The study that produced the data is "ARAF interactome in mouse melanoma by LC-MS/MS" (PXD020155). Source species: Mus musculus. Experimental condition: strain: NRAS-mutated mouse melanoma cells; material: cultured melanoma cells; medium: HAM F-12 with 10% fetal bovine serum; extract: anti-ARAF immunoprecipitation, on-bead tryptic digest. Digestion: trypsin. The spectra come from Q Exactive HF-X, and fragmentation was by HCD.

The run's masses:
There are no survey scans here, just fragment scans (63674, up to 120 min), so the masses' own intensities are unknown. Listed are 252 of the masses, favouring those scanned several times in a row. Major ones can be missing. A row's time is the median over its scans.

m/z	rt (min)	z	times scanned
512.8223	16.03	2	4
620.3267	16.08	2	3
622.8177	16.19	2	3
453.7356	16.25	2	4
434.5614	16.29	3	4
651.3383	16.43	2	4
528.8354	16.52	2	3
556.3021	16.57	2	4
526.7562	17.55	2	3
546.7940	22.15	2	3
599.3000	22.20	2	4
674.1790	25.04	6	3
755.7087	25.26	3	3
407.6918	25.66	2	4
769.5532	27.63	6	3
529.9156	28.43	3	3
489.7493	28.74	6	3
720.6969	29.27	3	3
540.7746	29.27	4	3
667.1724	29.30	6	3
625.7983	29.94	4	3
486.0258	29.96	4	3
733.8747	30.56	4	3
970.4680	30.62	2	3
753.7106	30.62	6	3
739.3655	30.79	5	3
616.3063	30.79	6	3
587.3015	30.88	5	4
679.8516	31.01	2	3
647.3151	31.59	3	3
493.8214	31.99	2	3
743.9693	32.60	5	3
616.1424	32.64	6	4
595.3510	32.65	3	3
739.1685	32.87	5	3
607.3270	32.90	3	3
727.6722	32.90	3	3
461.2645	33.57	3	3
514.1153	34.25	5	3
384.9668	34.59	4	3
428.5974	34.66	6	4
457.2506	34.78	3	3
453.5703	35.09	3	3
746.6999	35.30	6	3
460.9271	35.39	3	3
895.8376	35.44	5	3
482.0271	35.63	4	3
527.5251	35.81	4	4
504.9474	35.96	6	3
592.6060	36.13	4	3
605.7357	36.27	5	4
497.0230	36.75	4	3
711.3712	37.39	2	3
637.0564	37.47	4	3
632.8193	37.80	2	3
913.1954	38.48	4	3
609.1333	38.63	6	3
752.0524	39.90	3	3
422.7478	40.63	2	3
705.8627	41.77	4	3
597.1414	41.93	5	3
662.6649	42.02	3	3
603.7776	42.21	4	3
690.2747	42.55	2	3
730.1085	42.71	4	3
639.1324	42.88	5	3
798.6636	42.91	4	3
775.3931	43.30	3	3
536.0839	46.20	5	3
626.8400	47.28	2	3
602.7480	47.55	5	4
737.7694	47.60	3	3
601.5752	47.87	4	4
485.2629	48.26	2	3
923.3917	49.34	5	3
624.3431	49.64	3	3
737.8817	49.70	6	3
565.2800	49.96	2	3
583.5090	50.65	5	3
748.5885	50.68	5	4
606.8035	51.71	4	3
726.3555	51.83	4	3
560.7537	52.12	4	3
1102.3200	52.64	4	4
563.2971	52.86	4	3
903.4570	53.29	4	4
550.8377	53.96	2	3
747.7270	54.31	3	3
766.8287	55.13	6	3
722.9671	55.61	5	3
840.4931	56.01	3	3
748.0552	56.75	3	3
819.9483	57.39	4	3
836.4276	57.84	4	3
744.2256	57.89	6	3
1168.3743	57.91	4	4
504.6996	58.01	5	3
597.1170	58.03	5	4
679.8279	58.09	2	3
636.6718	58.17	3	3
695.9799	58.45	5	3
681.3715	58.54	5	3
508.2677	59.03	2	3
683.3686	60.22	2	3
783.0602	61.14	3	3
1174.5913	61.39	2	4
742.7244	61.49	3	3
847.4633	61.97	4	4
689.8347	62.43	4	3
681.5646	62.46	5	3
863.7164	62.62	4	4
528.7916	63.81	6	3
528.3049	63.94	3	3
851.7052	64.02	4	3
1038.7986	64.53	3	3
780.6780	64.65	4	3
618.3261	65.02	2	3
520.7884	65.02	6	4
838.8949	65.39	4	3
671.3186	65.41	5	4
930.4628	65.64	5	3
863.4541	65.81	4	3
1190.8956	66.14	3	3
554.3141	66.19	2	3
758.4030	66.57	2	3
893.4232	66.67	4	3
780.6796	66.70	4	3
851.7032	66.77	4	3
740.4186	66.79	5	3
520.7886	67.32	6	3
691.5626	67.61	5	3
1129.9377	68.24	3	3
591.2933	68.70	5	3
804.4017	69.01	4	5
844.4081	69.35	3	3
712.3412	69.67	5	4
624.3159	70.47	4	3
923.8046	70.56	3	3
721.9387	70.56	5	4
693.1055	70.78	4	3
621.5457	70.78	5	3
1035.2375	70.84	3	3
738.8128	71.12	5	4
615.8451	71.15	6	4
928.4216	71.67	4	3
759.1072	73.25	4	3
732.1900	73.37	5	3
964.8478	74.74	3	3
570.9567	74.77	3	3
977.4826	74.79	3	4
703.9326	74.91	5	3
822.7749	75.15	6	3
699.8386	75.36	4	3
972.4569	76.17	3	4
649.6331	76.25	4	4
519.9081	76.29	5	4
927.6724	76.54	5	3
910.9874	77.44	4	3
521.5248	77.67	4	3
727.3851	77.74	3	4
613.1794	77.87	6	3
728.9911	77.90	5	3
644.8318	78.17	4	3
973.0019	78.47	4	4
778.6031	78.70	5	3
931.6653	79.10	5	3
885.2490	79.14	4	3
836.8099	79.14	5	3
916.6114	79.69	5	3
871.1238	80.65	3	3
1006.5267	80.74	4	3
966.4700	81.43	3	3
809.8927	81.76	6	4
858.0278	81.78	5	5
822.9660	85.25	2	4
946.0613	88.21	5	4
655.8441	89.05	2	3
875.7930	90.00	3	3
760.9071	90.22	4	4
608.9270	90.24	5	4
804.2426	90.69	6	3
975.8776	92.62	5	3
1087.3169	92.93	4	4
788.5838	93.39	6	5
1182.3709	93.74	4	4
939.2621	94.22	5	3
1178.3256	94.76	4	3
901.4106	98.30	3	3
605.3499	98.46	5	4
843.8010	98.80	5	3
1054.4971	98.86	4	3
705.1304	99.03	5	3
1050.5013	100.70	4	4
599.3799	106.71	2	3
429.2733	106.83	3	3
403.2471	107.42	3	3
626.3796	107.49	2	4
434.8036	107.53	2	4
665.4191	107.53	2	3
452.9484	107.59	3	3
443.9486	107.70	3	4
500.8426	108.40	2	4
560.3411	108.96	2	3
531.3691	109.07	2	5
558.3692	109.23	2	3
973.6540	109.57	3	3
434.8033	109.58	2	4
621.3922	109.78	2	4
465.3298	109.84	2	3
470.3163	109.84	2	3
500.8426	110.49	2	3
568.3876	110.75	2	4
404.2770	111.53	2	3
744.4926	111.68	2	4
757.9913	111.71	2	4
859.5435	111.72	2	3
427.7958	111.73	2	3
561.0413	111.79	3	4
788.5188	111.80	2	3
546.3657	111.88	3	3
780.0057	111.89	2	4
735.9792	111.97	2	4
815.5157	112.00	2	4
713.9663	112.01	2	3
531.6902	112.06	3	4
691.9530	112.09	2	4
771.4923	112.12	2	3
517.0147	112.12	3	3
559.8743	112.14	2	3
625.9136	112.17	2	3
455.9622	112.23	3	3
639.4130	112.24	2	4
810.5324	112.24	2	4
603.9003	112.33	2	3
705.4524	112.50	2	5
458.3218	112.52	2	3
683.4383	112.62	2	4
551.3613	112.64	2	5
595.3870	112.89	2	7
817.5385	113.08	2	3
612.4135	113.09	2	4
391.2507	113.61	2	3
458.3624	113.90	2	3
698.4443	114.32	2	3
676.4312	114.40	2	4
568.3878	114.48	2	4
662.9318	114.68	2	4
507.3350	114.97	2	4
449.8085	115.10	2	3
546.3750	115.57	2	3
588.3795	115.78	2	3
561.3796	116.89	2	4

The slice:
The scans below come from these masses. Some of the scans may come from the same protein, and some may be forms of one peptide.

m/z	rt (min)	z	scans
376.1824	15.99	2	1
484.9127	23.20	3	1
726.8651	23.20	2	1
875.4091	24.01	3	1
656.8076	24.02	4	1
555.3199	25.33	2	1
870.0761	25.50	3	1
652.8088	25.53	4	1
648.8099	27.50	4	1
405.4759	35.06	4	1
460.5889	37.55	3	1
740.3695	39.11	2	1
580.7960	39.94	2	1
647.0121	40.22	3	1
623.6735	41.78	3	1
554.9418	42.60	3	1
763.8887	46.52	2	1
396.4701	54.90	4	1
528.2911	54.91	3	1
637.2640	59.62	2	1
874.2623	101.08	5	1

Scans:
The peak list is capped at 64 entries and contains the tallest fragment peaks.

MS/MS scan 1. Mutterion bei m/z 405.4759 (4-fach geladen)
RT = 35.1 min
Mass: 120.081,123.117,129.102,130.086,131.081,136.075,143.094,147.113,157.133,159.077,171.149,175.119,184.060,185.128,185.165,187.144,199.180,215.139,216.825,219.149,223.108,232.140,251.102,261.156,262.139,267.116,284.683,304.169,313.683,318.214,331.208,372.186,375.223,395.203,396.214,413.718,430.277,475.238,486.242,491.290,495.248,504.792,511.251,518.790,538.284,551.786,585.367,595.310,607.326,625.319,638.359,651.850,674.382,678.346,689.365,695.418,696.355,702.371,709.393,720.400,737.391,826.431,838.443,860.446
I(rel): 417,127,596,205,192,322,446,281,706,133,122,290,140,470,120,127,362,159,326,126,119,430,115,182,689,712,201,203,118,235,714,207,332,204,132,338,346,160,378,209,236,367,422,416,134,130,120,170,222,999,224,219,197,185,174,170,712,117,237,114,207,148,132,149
Likeliest peptide: SRGFAGLHPIPPQGGK - fairly confident, 90%
Protein: Constitutive coactivator of PPAR-gamma-like protein 2 (Fam120c, Q8C3F2)
Peak identities: y1-H2O (129.10), imm F (120.08), b10^2 (518.79), b8^2 (413.72), y1 (147.11), b12-NH3^2 (607.33), y4-NH3 (372.19), y1-NH3 (130.09), y3^2 (131.08), y3 (261.16), b7 (689.37), b8 (826.43)

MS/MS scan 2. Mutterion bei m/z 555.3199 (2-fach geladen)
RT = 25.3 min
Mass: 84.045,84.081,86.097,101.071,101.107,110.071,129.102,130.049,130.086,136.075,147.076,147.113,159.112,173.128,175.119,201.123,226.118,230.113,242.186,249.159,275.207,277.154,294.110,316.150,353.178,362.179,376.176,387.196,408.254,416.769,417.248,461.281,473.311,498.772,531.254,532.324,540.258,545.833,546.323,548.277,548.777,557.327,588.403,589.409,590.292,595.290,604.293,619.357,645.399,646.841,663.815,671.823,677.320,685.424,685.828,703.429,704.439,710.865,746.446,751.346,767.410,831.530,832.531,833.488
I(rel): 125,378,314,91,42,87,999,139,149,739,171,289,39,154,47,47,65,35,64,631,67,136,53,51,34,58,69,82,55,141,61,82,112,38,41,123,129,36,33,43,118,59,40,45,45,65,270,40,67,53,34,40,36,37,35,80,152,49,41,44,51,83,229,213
Likeliest peptide: IYSTLAGTRK - confident, 99%
Protein: Electrogenic aspartate/glutamate antiporter SLC25A12, mitochondrial (Slc25a12, Q8BH59)
Peak identities: y1-H2O (129.10), imm Y (136.08), a2 (249.16), imm K-NH3 (84.08), imm L/I (86.10), y1 (147.11), y8 (833.49), y1-NH3 (130.09), b2 (277.15), y5 (532.32), y4 (461.28), y6 (645.40), y8^2 (417.25), imm K (101.11), y7 (746.45), y9^2 (498.77), internal AGT (230.11), prec-H2O^2 (546.32)

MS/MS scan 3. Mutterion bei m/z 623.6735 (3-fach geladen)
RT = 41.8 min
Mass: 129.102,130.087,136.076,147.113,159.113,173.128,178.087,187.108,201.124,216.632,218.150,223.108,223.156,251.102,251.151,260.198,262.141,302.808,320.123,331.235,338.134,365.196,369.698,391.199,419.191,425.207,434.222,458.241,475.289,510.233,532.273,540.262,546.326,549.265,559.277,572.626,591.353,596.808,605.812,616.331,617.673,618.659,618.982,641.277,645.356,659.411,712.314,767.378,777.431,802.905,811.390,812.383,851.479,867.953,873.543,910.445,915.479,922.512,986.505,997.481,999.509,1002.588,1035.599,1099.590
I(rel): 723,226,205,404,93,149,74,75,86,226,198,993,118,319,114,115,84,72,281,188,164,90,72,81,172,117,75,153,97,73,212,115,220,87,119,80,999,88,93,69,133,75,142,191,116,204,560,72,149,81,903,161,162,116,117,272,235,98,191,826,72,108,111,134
Likeliest peptide: SDIKGQHTETLLAGSLAK - confident, 99%
Protein: General transcription factor IIH subunit 3 (Gtf2h3, Q8VD76)
Peak identities: y1-H2O (129.10), y1 (147.11), y1-NH3 (130.09), y6 (546.33), y7 (659.41), y2 (218.15), y3 (331.24), y15^2 (777.43), prec-H2O^3 (617.67), y9 (873.54), b10-H2O^2 (540.26), y10 (1002.59), y5 (475.29), b11^2 (605.81), b11-H2O^2 (596.81), b10^2 (549.27), y2-NH3 (201.12), b8^2 (434.22)
Apparently also in the isolation window: SYSVVASEYDK, charge 2, m/z 624.29; its peaks: b2 (251.10), y2 (262.14), b3 (338.13), y3 (425.21), y5 (641.28), y6 (712.31), y7 (811.39), y9 (997.48)

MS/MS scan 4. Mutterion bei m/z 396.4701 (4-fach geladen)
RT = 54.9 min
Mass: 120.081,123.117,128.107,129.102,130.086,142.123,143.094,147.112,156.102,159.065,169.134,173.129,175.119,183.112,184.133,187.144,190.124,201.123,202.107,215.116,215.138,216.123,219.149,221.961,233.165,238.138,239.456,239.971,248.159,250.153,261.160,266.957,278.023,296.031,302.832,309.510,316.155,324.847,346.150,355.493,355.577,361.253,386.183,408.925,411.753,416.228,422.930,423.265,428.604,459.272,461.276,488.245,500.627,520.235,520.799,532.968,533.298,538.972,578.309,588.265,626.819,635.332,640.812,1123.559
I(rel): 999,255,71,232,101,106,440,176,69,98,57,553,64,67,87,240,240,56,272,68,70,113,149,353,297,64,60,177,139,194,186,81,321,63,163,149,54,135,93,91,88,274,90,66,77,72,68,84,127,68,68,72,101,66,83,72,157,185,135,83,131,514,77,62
Likeliest peptide: LTVNDFVRDKFTK - confident, 99%
Protein: Electrogenic aspartate/glutamate antiporter SLC25A12, mitochondrial (Slc25a12, Q8BH59)
Peak identities: imm F (120.08), y10^2 (635.33), a2 (187.14), y1-H2O (129.10), y1 (147.11), y2 (248.16), y9^2 (578.31), y10-NH3^2 (626.82), y1-NH3 (130.09), y8^2 (520.80), b2 (215.14)

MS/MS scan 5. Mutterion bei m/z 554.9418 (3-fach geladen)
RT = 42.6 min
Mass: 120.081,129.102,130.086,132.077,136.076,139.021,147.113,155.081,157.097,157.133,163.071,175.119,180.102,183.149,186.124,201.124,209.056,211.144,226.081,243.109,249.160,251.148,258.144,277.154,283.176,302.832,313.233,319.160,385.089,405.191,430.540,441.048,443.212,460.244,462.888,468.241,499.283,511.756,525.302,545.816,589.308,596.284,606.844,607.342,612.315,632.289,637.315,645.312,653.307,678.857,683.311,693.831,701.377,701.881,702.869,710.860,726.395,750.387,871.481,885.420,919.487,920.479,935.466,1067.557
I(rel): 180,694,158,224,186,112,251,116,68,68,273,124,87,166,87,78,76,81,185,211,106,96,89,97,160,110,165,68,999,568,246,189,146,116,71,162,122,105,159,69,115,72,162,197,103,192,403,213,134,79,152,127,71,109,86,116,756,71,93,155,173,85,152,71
Likeliest peptide: NQM(ox)GPISPGKPMFSR - tentative, 45%; or NQMGPISPGKPM(ox)FSR - tentative, 45%
The fragments leave the site open.
Protein: Constitutive coactivator of PPAR-gamma-like protein 2 (Fam120c, Q8C3F2)
Peak identities for the first candidate: y5 (637.32), b2 (243.11), b2-NH3 (226.08), imm F (120.08), y8 (919.49), y1 (175.12), y8^2 (460.24), y13^2 (710.86), y13-CH4SO^2 (678.86), y5^2 (319.16)

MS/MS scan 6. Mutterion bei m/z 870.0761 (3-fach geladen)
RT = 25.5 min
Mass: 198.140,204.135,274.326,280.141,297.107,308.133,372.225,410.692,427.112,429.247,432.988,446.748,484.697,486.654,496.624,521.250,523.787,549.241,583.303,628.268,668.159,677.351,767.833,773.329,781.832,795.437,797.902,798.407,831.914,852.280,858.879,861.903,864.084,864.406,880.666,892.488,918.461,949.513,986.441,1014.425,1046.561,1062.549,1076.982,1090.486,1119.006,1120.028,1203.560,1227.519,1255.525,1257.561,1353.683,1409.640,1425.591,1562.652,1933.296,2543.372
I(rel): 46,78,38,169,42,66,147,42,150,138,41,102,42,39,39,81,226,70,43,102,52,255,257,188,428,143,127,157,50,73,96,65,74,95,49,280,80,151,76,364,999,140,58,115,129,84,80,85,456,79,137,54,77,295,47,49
Likeliest peptide: GDRGENGSP(ox)GAP(ox)GAP(ox)GHPGPPGPVGPSGK - tentative, 40%
Protein: Collagen alpha-1(III) chain (Col3a1, P08121), if the peptide is right
Peak identities: y12 (1046.56), b14 (1255.53), b17^2 (781.83), b11 (1014.43), b17 (1562.65), y10 (892.49), y15^2 (677.35), y12^2 (523.79), b8 (773.33), y18^2 13C (798.41), y11 (949.51), y9 (795.44), y15 (1353.68), y18^2 (797.90), b14^2 (628.27), y10^2 (446.75), b19^2 (858.88), prec-NH3^3 (864.41), y21^2 (918.46), y2 (204.14), b16 (1425.59), prec-H2O^3 (864.08), internal P(ox)GAP(ox)GH (549.24), internal P(ox)GH (308.13), y13-H2O^2 (583.30)

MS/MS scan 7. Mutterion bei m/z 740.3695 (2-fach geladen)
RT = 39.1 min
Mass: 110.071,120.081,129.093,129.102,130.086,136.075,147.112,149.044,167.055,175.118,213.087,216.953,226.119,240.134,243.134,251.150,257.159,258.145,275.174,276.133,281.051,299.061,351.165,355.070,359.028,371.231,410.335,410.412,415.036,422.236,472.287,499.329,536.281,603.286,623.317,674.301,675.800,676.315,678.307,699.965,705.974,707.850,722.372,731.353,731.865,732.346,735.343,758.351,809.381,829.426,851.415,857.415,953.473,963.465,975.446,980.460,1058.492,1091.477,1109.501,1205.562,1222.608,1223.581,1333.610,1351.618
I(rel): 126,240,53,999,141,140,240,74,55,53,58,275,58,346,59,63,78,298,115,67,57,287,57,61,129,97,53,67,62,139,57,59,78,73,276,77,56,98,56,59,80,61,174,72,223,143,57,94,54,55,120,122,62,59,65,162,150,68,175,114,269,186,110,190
Likeliest peptide: KELEEEVSNFQK - confident, 99%
Protein: Septin-11 (Septin11, Q8C1B7)
Peak identities: y1-H2O (129.10), b2-H2O (240.13), b2 (258.15), y5 (623.32), y10 (1222.61), y1 (147.11), imm F (120.08), prec-NH3^2 (731.87), y11 (1351.62), y9 (1109.50), y6 (722.37), y8 (980.46), b9 (1058.49), y1-NH3 (130.09), y3 (422.24), b7 (857.42), y7 (851.42), y2 (275.17), b10 (1205.56), b11 (1333.61), y11^2 (676.32), b3 (371.23), b6 (758.35), y4 (536.28), y2-H2O (257.16), b10^2 (603.29), prec-H2O^2 (731.35), y9-H2O (1091.48), internal FQ (276.13), internal EL (243.13), a7 (829.43)

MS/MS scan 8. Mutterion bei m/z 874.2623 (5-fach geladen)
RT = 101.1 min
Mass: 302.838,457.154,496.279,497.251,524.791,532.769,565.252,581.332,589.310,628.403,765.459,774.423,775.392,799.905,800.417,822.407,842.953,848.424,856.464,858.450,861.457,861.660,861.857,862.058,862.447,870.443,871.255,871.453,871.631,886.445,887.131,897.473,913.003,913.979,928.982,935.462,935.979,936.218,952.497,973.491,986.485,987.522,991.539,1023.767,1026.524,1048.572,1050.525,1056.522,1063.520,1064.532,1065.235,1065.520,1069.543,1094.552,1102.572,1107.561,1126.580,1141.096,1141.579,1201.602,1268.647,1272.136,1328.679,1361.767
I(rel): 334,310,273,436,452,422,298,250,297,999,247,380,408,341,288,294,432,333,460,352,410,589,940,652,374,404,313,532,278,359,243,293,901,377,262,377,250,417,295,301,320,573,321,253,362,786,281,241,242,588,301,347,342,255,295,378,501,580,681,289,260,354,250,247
Likeliest peptide: RM(ox)NFPIFAALLGNHILPDEDLAAFHWSLLGPEHPLASLK - confident, 99%
Protein: Constitutive coactivator of PPAR-gamma-like protein 2 (Fam120c, Q8C3F2)
Peak identities: y6 (628.40), prec-CH4SO^5 13C2 (861.86), b16^2 (913.00), y10 (1048.57), prec-CH4SO^5 13C3 (862.06), prec-CH4SO^5 13C (861.66), b9 (1064.53), y18^2 (987.52), b15^2 (856.46), y10^2 (524.79), b8^2 (497.25), y15^2 (842.95), b9^2 (532.77), prec-CH4SO^5 (861.46), b6 (775.39), y14^2 (774.42), y28^3 (1026.52), y23^2 (1272.14), b28^3 (1069.54), b14^2 (799.91), y23^3 (848.42), y9 (991.54), internal PDED (457.15), b4 (565.25), b10^2 (589.31), b22^3 (822.41), b32^3 (1201.60), y9^2 (496.28), b23^2 (1268.65), y24^2 (1328.68), y11^2 (581.33), y7 (765.46), y13 (1361.77)

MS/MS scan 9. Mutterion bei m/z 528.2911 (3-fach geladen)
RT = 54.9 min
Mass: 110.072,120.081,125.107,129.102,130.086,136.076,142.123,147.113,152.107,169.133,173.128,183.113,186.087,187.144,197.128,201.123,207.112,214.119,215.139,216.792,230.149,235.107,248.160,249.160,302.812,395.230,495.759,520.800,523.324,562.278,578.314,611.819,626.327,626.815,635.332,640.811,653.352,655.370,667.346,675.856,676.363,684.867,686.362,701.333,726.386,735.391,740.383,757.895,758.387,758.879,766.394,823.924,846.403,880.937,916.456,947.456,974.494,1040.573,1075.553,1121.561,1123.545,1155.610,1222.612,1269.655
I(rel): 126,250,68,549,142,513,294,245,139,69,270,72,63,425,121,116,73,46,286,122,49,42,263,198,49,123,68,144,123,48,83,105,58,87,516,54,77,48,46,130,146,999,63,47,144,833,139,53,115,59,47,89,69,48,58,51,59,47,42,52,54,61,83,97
Same neutral mass as scan 4, in a different charge state and at about the same time. The peaks in common include that scan's b2, y1, y2, y8^2, y9^2 and y10^2.
Likeliest peptide: LTVNDFVRDKFTK - confident, 99%
Protein: Electrogenic aspartate/glutamate antiporter SLC25A12, mitochondrial (Slc25a12, Q8BH59)
Peak identities: y11^2 (684.87), y12^2 (735.39), y1-H2O (129.10), y10^2 (635.33), a2 (187.14), b2 (215.14), internal TV-CO (173.13), y2 (248.16), imm F (120.08), y1 (147.11), y11-H2O^2 13C (676.36), y8^2 (520.80), y12-H2O^2 (726.39), y1-NH3 (130.09), y11-H2O^2 (675.86), y4 (523.32), y3 (395.23), b2-H2O (197.13), internal TV (201.12), y10 (1269.66), y10-NH3^2 (626.82), y9^2 (578.31), internal TV-H2O (183.11), y9 (1155.61), y10-H2O^2 (626.33), y2-H2O (230.15), internal VN (214.12)

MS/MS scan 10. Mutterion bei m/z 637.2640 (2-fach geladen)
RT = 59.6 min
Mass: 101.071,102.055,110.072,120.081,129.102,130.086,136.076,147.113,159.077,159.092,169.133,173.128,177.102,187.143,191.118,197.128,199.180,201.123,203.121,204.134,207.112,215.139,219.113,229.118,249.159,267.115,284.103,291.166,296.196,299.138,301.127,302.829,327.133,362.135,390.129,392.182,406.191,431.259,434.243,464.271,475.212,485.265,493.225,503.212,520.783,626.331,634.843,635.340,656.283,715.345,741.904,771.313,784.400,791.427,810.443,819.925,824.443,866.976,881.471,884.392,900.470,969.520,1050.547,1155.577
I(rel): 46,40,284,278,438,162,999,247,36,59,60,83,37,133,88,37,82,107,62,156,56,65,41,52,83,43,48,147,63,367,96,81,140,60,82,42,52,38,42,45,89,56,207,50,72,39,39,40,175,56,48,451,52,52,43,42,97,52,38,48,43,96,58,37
Likeliest peptide: (pyro)-QDYIDYSDSGK - confident, 99%
Protein: H/ACA ribonucleoprotein complex subunit DKC1 (Dkc1, Q9ESX5)
Peak identities: imm Y (136.08), y7 (771.31), y1-H2O (129.10), y1 (147.11), y5 (493.23), y6 (656.28), y1-NH3 (130.09), y2 (204.13), y3 (291.17), internal ID-CO (201.12), y5-H2O (475.21), b3 (390.13), a3 (362.14), internal ID (229.12), y4 (406.19), b4 (503.21), y8 (884.39), imm Q (101.07), internal DYI (392.18)

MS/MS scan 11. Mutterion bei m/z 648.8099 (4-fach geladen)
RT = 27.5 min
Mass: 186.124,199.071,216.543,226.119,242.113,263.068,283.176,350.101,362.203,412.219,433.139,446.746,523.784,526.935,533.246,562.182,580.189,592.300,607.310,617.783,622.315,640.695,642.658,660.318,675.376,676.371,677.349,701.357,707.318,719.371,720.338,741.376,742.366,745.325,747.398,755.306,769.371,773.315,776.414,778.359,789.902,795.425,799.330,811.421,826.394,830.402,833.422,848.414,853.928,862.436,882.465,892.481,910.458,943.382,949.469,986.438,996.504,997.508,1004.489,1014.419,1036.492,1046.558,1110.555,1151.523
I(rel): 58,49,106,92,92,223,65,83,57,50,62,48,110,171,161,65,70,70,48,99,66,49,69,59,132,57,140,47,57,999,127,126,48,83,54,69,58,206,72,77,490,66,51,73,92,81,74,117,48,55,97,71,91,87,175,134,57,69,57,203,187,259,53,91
Likeliest peptide: GDRGENGSP(ox)GAPGAP(ox)GHPGPPGPVGPSGK - tentative, 40%
Protein: Collagen alpha-1(III) chain (Col3a1, P08121), if the peptide is right
Peak identities: y18^2 (789.90), y12 (1046.56), b8 (773.32), b11 (1014.42), y18^3 (526.94), internal PGAP(ox)GH (533.25), y15^2 (677.35), y17^2 (741.38), y12^2 (523.78), internal P(ox)GA (242.11), internal GAP (226.12), b26^2 (1151.52), y21^2 (910.46), b10 (943.38), a8 (745.33), y10 (892.48), b8-H2O (755.31), y9 (795.43), y2-H2O (186.12), y20^2 (853.93), y10^2 (446.75), y21^3 (607.31)

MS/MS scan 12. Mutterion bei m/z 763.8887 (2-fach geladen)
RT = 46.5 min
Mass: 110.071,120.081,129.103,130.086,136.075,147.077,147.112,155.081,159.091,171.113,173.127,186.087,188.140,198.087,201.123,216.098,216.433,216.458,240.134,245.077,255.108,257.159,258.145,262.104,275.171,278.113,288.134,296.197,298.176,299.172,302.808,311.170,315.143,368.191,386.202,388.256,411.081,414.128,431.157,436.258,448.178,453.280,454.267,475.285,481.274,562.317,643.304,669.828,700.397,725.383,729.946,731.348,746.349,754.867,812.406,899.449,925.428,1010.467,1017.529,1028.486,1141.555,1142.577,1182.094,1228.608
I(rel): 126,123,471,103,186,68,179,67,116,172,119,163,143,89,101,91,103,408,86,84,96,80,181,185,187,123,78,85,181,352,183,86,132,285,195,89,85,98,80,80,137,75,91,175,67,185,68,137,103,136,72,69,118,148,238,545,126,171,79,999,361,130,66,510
Likeliest peptide: LGQSIESSYSSIQK - confident, 99%
Protein: Anaphase-promoting complex subunit 4 (Anapc4, Q91W96)
Peak identities: y9 (1028.49), y8 (899.45), y11 (1228.61), y1-H2O (129.10), y10 (1141.56), b3 (299.17), b4-H2O (368.19), y7 (812.41), b4 (386.20), y2 (275.17), imm Y (136.08), y5 (562.32), y2-NH3 (258.15), y1 (147.11), y4 (475.29), b2 (171.11), y9-H2O (1010.47), internal GQ (186.09), y12-H2O^2 (669.83), y6 (725.38), internal SI-CO (173.13), y1-NH3 (130.09), internal SI (201.12), internal QS (216.10), internal QS-H2O (198.09), y3 (388.26), y2-H2O (257.16), b5-H2O (481.27)

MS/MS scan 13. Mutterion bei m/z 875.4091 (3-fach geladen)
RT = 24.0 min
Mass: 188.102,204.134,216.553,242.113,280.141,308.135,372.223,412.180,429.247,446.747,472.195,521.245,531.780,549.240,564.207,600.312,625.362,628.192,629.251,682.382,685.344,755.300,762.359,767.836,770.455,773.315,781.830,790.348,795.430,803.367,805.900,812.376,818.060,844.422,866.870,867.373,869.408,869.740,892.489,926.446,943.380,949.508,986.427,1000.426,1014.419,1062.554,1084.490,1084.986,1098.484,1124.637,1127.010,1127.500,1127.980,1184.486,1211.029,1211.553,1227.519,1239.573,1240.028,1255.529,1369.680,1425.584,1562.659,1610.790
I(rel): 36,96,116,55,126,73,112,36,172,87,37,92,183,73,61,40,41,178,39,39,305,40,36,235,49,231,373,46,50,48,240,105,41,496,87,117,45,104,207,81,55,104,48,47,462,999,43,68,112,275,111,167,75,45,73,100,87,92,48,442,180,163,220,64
Likeliest peptide: GDRGENGSP(ox)GAP(ox)GAP(ox)GHP(ox)GPPGPVGPSGK - tentative, 40%
Protein: Collagen alpha-1(III) chain (Col3a1, P08121), if the peptide is right
Peak identities: y12 (1062.55), b11 (1014.42), b14 (1255.53), b17^2 (781.83), y15^2 (685.34), y18^2 (805.90), b8 (773.32), b17 (1562.66), y10 (892.49), y12^2 (531.78), y15 (1369.68), b16 (1425.58), b19^2 13C (867.37), prec-NH3^3 (869.74), y11 (949.51), y2 (204.13), b19^2 (866.87), y10^2 (446.75), y21^2 (926.45), internal P(ox)GH (308.14), internal P(ox)GAP(ox)GH (549.24), b27^2 (1211.03), y18 (1610.79), internal P(ox)GA (242.11), b10 (943.38), y9 (795.43), a11 (986.43), prec-H2O^3 (869.41), b13 (1184.49), y27^3 (818.06), y13^2 (600.31), b8-H2O (755.30), b10^2 (472.20), internal P(ox)GAP(ox)G (412.18)

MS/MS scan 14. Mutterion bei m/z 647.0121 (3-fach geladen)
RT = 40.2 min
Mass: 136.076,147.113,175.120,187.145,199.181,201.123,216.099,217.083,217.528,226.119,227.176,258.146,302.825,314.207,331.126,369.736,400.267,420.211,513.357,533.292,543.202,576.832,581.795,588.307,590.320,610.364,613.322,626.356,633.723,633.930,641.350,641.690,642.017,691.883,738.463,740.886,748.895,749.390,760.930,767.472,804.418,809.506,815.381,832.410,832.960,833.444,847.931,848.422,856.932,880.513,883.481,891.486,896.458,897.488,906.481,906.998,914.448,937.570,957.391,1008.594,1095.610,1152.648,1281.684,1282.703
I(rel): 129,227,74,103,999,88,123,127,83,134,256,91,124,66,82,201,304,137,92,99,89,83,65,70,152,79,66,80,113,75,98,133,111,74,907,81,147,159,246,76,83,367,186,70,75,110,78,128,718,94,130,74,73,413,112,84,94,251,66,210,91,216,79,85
Likeliest peptide: LISENTEGSAQAPQLPRK - confident, 99%
Protein: Mitogen-activated protein kinase kinase kinase kinase 5 (Map4k5, Q8BPM2)
Peak identities: a2 (199.18), y6 (738.46), y16^2 (856.93), y7 (809.51), y3 (400.27), b2 (227.18), y8 (937.57), y1 (147.11), y11 (1152.65), y9 (1008.59), y6^2 (369.74), y14^2 13C (749.39), y14^2 (748.90), internal PQ (226.12), y16-NH3^2 (848.42), internal SE (217.08), internal NT (216.10), y12^2 (641.35), y4 (513.36), internal IS (201.12), y11^2 (576.83), y15-H2O^2 (804.42), internal SEN (331.13), y12 (1281.68), y16-H2O^2 (847.93), y13^2 (691.88), b3 (314.21)

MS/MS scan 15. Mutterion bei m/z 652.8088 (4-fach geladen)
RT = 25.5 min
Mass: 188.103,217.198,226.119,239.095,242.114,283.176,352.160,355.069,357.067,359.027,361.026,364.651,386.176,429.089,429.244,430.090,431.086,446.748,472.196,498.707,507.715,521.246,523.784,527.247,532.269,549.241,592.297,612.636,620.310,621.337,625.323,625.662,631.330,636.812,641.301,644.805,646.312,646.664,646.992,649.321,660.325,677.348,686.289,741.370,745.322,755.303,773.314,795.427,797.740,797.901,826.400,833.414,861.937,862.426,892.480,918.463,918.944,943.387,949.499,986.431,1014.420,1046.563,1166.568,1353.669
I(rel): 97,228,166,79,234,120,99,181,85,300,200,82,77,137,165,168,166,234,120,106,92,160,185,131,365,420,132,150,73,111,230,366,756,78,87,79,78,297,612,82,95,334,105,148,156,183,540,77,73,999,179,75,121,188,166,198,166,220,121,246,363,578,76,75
Likeliest peptide: GDRGENGSP(ox)GAP(ox)GAP(ox)GHPGPPGPVGPSGK - tentative, 40%
Protein: Collagen alpha-1(III) chain (Col3a1, P08121), if the peptide is right
Peak identities: y18^2 (797.90), y12 (1046.56), b8 (773.31), internal P(ox)GAP(ox)GH (549.24), y18^3 (532.27), b11 (1014.42), y15^2 (677.35), a11 (986.43), y10^2 (446.75), internal P(ox)GA (242.11), b10 (943.39), y21^2 (918.46), y12^2 (523.78), b8-H2O (755.30), y10 (892.48), a8 (745.32), y21^3 (612.64), y17^2 (741.37), y20^2 (861.94), y11 (949.50), b10^2 (472.20), b11-H2O^2 (498.71), b7 (686.29), b11^2 (507.72), b4 (386.18), y9 (795.43), y19^2 (833.41), y15 (1353.67)

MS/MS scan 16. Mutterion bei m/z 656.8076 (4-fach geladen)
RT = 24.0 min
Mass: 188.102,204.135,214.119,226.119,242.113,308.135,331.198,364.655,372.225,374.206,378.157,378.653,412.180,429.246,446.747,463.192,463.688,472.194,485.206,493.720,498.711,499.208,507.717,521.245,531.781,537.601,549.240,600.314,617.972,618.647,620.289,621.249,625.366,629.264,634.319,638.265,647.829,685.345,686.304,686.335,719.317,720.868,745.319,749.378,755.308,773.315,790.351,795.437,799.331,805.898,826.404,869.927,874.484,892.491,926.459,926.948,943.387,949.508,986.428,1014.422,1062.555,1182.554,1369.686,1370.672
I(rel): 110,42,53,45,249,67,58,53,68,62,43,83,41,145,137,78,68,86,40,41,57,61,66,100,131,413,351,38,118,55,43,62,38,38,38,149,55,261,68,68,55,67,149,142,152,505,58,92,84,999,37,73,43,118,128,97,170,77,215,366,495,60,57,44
Likeliest peptide: GDRGENGSP(ox)GAP(ox)GAP(ox)GHP(ox)GPPGPVGPSGK - leaning, 75%
Protein: Collagen alpha-1(III) chain (Col3a1, P08121), if the peptide is right
Peak identities: y18^2 (805.90), b8 (773.32), y12 (1062.56), y18^3 (537.60), b11 (1014.42), internal P(ox)GAP(ox)GH (549.24), y15^2 (685.35), internal P(ox)GA (242.11), a11 (986.43), b10 (943.39), b8-H2O (755.31), a8 (745.32), y17^2 (749.38), y10^2 (446.75), y12^2 (531.78), y21^2 (926.46), y10 (892.49), y21^3 (617.97), y9 (795.44), b10^2 (472.19), b8-NH3^2 (378.65), b10-H2O^2 (463.19), y11 (949.51), y20^2 (869.93), b10-NH3^2 (463.69), y16^2 (720.87), internal P(ox)GH (308.14), b11^2 (507.72), b11-NH3^2 (499.21), b11-H2O^2 (498.71), y15 (1369.69), y5-H2O^2 (214.12), b8-H2O^2 (378.16), y10-H2O (874.48), y2 (204.14), internal P(ox)GAP(ox)G (412.18), y13^2 (600.31), b6 (629.26)

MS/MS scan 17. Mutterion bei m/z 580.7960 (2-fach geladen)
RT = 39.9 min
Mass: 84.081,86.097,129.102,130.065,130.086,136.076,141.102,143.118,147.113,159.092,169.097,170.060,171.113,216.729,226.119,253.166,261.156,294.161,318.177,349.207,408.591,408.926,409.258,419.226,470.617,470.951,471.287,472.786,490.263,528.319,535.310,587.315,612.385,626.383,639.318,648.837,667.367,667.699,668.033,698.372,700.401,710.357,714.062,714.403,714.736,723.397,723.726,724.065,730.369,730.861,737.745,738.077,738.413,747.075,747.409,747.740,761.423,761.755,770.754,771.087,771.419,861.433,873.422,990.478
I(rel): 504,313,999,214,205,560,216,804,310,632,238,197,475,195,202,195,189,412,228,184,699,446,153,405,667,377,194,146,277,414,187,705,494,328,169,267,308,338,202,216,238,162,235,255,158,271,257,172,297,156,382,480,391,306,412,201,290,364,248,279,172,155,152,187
Likeliest peptide: AVEYYSVTTK - confident, 99%
Protein: Constitutive coactivator of PPAR-gamma-like protein 2 (Fam120c, Q8C3F2)
Peak identities: y1-H2O (129.10), a2 (143.12), imm Y (136.08), imm K-NH3 (84.08), b2 (171.11), y1 (147.11), y6 (698.37), y1-NH3 (130.09), y5 (535.31), y8 (990.48), y3 (349.21), y7 (861.43)

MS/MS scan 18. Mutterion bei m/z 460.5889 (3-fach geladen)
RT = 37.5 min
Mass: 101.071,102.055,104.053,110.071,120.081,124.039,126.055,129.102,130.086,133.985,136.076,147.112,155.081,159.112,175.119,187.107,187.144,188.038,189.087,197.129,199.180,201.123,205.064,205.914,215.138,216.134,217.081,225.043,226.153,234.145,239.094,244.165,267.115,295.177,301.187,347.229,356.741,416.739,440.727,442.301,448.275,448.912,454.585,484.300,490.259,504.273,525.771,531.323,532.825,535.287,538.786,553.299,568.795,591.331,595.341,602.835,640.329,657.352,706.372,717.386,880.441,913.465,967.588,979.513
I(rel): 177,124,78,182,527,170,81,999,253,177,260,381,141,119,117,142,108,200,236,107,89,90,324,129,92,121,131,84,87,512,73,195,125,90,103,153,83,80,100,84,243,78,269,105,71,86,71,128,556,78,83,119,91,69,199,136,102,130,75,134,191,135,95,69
Likeliest peptide: QALKESQFTLSK - confident, 99%
Protein: General transcription factor IIH subunit 3 (Gtf2h3, Q8VD76)
Peak identities: y1-H2O (129.10), imm F (120.08), y2 (234.15), y1 (147.11), prec-H2O^3 (454.59), y1-NH3 (130.09), y4 (448.28), y5 (595.34), a1 (101.07), y3 (347.23), b6 (657.35), imm E (102.06), y2-H2O (216.13), b5-NH3 (553.30), b6-NH3 (640.33), b3-H2O (295.18), y6-NH3 (706.37), y9-NH3^2 (525.77)

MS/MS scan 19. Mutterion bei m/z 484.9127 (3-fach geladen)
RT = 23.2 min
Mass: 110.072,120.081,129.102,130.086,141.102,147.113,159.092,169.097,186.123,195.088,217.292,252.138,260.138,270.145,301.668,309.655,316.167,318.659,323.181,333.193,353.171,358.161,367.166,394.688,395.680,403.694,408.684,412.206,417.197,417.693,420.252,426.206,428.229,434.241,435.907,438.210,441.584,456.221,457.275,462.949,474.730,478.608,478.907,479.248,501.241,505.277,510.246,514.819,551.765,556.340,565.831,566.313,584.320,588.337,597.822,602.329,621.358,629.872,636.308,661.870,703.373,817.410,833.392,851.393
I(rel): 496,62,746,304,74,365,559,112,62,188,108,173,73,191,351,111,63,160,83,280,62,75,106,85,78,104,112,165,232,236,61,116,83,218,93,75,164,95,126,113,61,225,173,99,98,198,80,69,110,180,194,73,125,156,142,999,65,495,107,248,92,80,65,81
Likeliest peptide: HGKPTDNTPATWK - confident, 99%
Protein: H/ACA ribonucleoprotein complex subunit DKC1 (Dkc1, Q9ESX5)
Peak identities: y5 (602.33), y1-H2O (129.10), imm W (159.09), imm H (110.07), y1 (147.11), y5^2 (301.67), y1-NH3 (130.09), y2 (333.19), b8-NH3^2 (417.69), b8-H2O^2 (417.20), y3 (434.24), y4 (505.28), internal TPA (270.15), b2 (195.09), b5-H2O^2 (252.14), prec-H2O^3 (478.91), b6^2 (318.66), y5-H2O (584.32), b8^2 (426.21), internal PA (169.10), b6-H2O^2 (309.66), b11-H2O^2 (551.77), b6 (636.31), b7-NH3^2 (367.17), b10-H2O^2 (501.24), internal PATW (456.22), y6 (703.37), b3 (323.18), b8 (851.39), y7 (817.41), b10^2 (510.25), internal PA-CO (141.10), b8-H2O (833.39), y2-NH3 (316.17), internal GK (186.12), b9^2 (474.73)

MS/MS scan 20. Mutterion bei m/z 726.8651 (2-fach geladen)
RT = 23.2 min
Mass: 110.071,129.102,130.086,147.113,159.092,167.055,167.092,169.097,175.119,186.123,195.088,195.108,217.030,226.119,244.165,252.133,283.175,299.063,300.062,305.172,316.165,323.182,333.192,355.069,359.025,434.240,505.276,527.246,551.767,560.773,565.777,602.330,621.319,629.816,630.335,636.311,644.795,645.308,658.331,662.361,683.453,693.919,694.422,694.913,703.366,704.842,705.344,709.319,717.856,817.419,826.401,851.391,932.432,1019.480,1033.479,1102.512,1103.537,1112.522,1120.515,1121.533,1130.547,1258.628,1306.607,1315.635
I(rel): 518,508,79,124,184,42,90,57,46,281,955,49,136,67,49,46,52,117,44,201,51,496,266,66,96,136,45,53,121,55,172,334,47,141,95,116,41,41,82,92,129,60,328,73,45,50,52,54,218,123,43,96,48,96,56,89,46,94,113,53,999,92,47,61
The same neutral mass as scan 19, in a different charge state and at about the same time. The peaks in common include scan 19's b8, y1, y2, y3, y4, y5, y6 and y7.
Likeliest peptide: HGKPTDNTPATWK - confident, 99%
Protein: H/ACA ribonucleoprotein complex subunit DKC1 (Dkc1, Q9ESX5)
Peak identities: y10 (1130.55), b2 (195.09), imm H (110.07), y1-H2O (129.10), b3 (323.18), y5 (602.33), internal GK (186.12), y2 (333.19), prec-H2O^2 (717.86), b3-H2O (305.17), imm W (159.09), y10^2 (565.78), y11^2 (629.82), y3 (434.24), y1 (147.11), y7 (817.42), b11-H2O^2 (551.77), b6 (636.31), b8 (851.39), b10 (1019.48), y10-H2O (1112.52), y11 (1258.63), a2 (167.09), b11-H2O (1102.51), y12^2 (658.33), y1-NH3 (130.09), internal PA (169.10), y9 (1033.48), b11^2 (560.77), internal GKP (283.18), y2-NH3 (316.17), y8 (932.43), y11-NH3^2 (621.32), b12 (1306.61), y6 (703.37), y4 (505.28), b12-H2O^2 (644.80), b12-NH3^2 (645.31)

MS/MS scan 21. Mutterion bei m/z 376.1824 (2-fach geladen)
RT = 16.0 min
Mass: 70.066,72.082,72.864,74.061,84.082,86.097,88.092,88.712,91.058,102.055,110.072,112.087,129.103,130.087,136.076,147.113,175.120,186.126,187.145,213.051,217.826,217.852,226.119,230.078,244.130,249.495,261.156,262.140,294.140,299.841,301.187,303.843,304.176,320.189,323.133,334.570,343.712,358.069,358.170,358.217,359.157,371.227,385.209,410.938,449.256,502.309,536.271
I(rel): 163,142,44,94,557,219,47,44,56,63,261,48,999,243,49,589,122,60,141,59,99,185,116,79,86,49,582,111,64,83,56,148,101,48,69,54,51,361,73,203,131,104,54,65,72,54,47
Likeliest peptide: TNSSTNK - tentative, 55%
Protein: von Willebrand factor A domain-containing protein 5A (Vwa5a, Q99KC8), if the peptide is right
Peak identities: y1-H2O (129.10), y1 (147.11), y2 (261.16), imm K-NH3 (84.08), y1-NH3 (130.09), a1 (74.06), y2-NH3 (244.13), y5 (536.27)

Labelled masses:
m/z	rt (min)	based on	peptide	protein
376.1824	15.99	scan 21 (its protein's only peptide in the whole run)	TNSSTNK (uncertain)	Vwa5a, if the peptide is right (rests on one peptide)
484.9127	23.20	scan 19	HGKPTDNTPATWK	Dkc1
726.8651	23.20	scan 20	HGKPTDNTPATWK	Dkc1
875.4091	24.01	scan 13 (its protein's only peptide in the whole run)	GDRGENGSP(ox)GAP(ox)GAP(ox)GHP(ox)GPPGPVGPSGK (only a guess)	Col3a1, if the peptide is right (rests on one peptide)
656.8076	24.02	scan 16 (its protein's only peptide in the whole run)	GDRGENGSP(ox)GAP(ox)GAP(ox)GHP(ox)GPPGPVGPSGK (uncertain)	Col3a1, if the peptide is right (rests on one peptide)
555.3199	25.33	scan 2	IYSTLAGTRK	Slc25a12
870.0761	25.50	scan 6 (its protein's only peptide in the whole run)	GDRGENGSP(ox)GAP(ox)GAP(ox)GHPGPPGPVGPSGK (only a guess)	Col3a1, if the peptide is right (rests on one peptide)
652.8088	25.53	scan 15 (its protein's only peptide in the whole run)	GDRGENGSP(ox)GAP(ox)GAP(ox)GHPGPPGPVGPSGK (only a guess)	Col3a1, if the peptide is right (rests on one peptide)
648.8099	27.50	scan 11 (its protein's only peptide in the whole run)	GDRGENGSP(ox)GAPGAP(ox)GHPGPPGPVGPSGK (only a guess)	Col3a1, if the peptide is right (rests on one peptide)
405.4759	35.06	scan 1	SRGFAGLHPIPPQGGK	Fam120c
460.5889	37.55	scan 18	QALKESQFTLSK	Gtf2h3
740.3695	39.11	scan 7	KELEEEVSNFQK	Septin11
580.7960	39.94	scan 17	AVEYYSVTTK	Fam120c
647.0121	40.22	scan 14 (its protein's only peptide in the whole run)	LISENTEGSAQAPQLPRK	Map4k5 (rests on one peptide)
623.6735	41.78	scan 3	SDIKGQHTETLLAGSLAK	Gtf2h3
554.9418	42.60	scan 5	NQM(ox)GPISPGKPMFSR (site uncertain)	Fam120c
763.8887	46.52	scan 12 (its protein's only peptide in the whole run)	LGQSIESSYSSIQK	Anapc4 (rests on one peptide)
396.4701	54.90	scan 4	LTVNDFVRDKFTK	Slc25a12
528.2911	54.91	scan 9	LTVNDFVRDKFTK	Slc25a12
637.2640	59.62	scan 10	(pyro)-QDYIDYSDSGK	Dkc1
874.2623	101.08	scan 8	RM(ox)NFPIFAALLGNHILPDEDLAAFHWSLLGPEHPLASLK	Fam120c

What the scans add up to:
- Scans 1, 5, 8 and 17: 4 peptides of Constitutive coactivator of PPAR-gamma-like protein 2 (Fam120c, Q8C3F2). These scans cover residues 301-339, 395-404, 430-444 and 937-952 of its 1091 residues.
- Scans 2, 4 and 9: 2 peptides of Electrogenic aspartate/glutamate antiporter SLC25A12, mitochondrial (Slc25a12, Q8BH59). These scans cover residues 235-244 and 407-419 of its 677 residues.
- Scans 3 and 18: 2 peptides of General transcription factor IIH subunit 3 (Gtf2h3, Q8VD76). These scans cover residues 25-36 and 123-140 of its 309 residues.
- Scans 10, 19 and 20: 2 peptides of H/ACA ribonucleoprotein complex subunit DKC1 (Dkc1, Q9ESX5). These scans cover residues 401-424 of its 509 residues.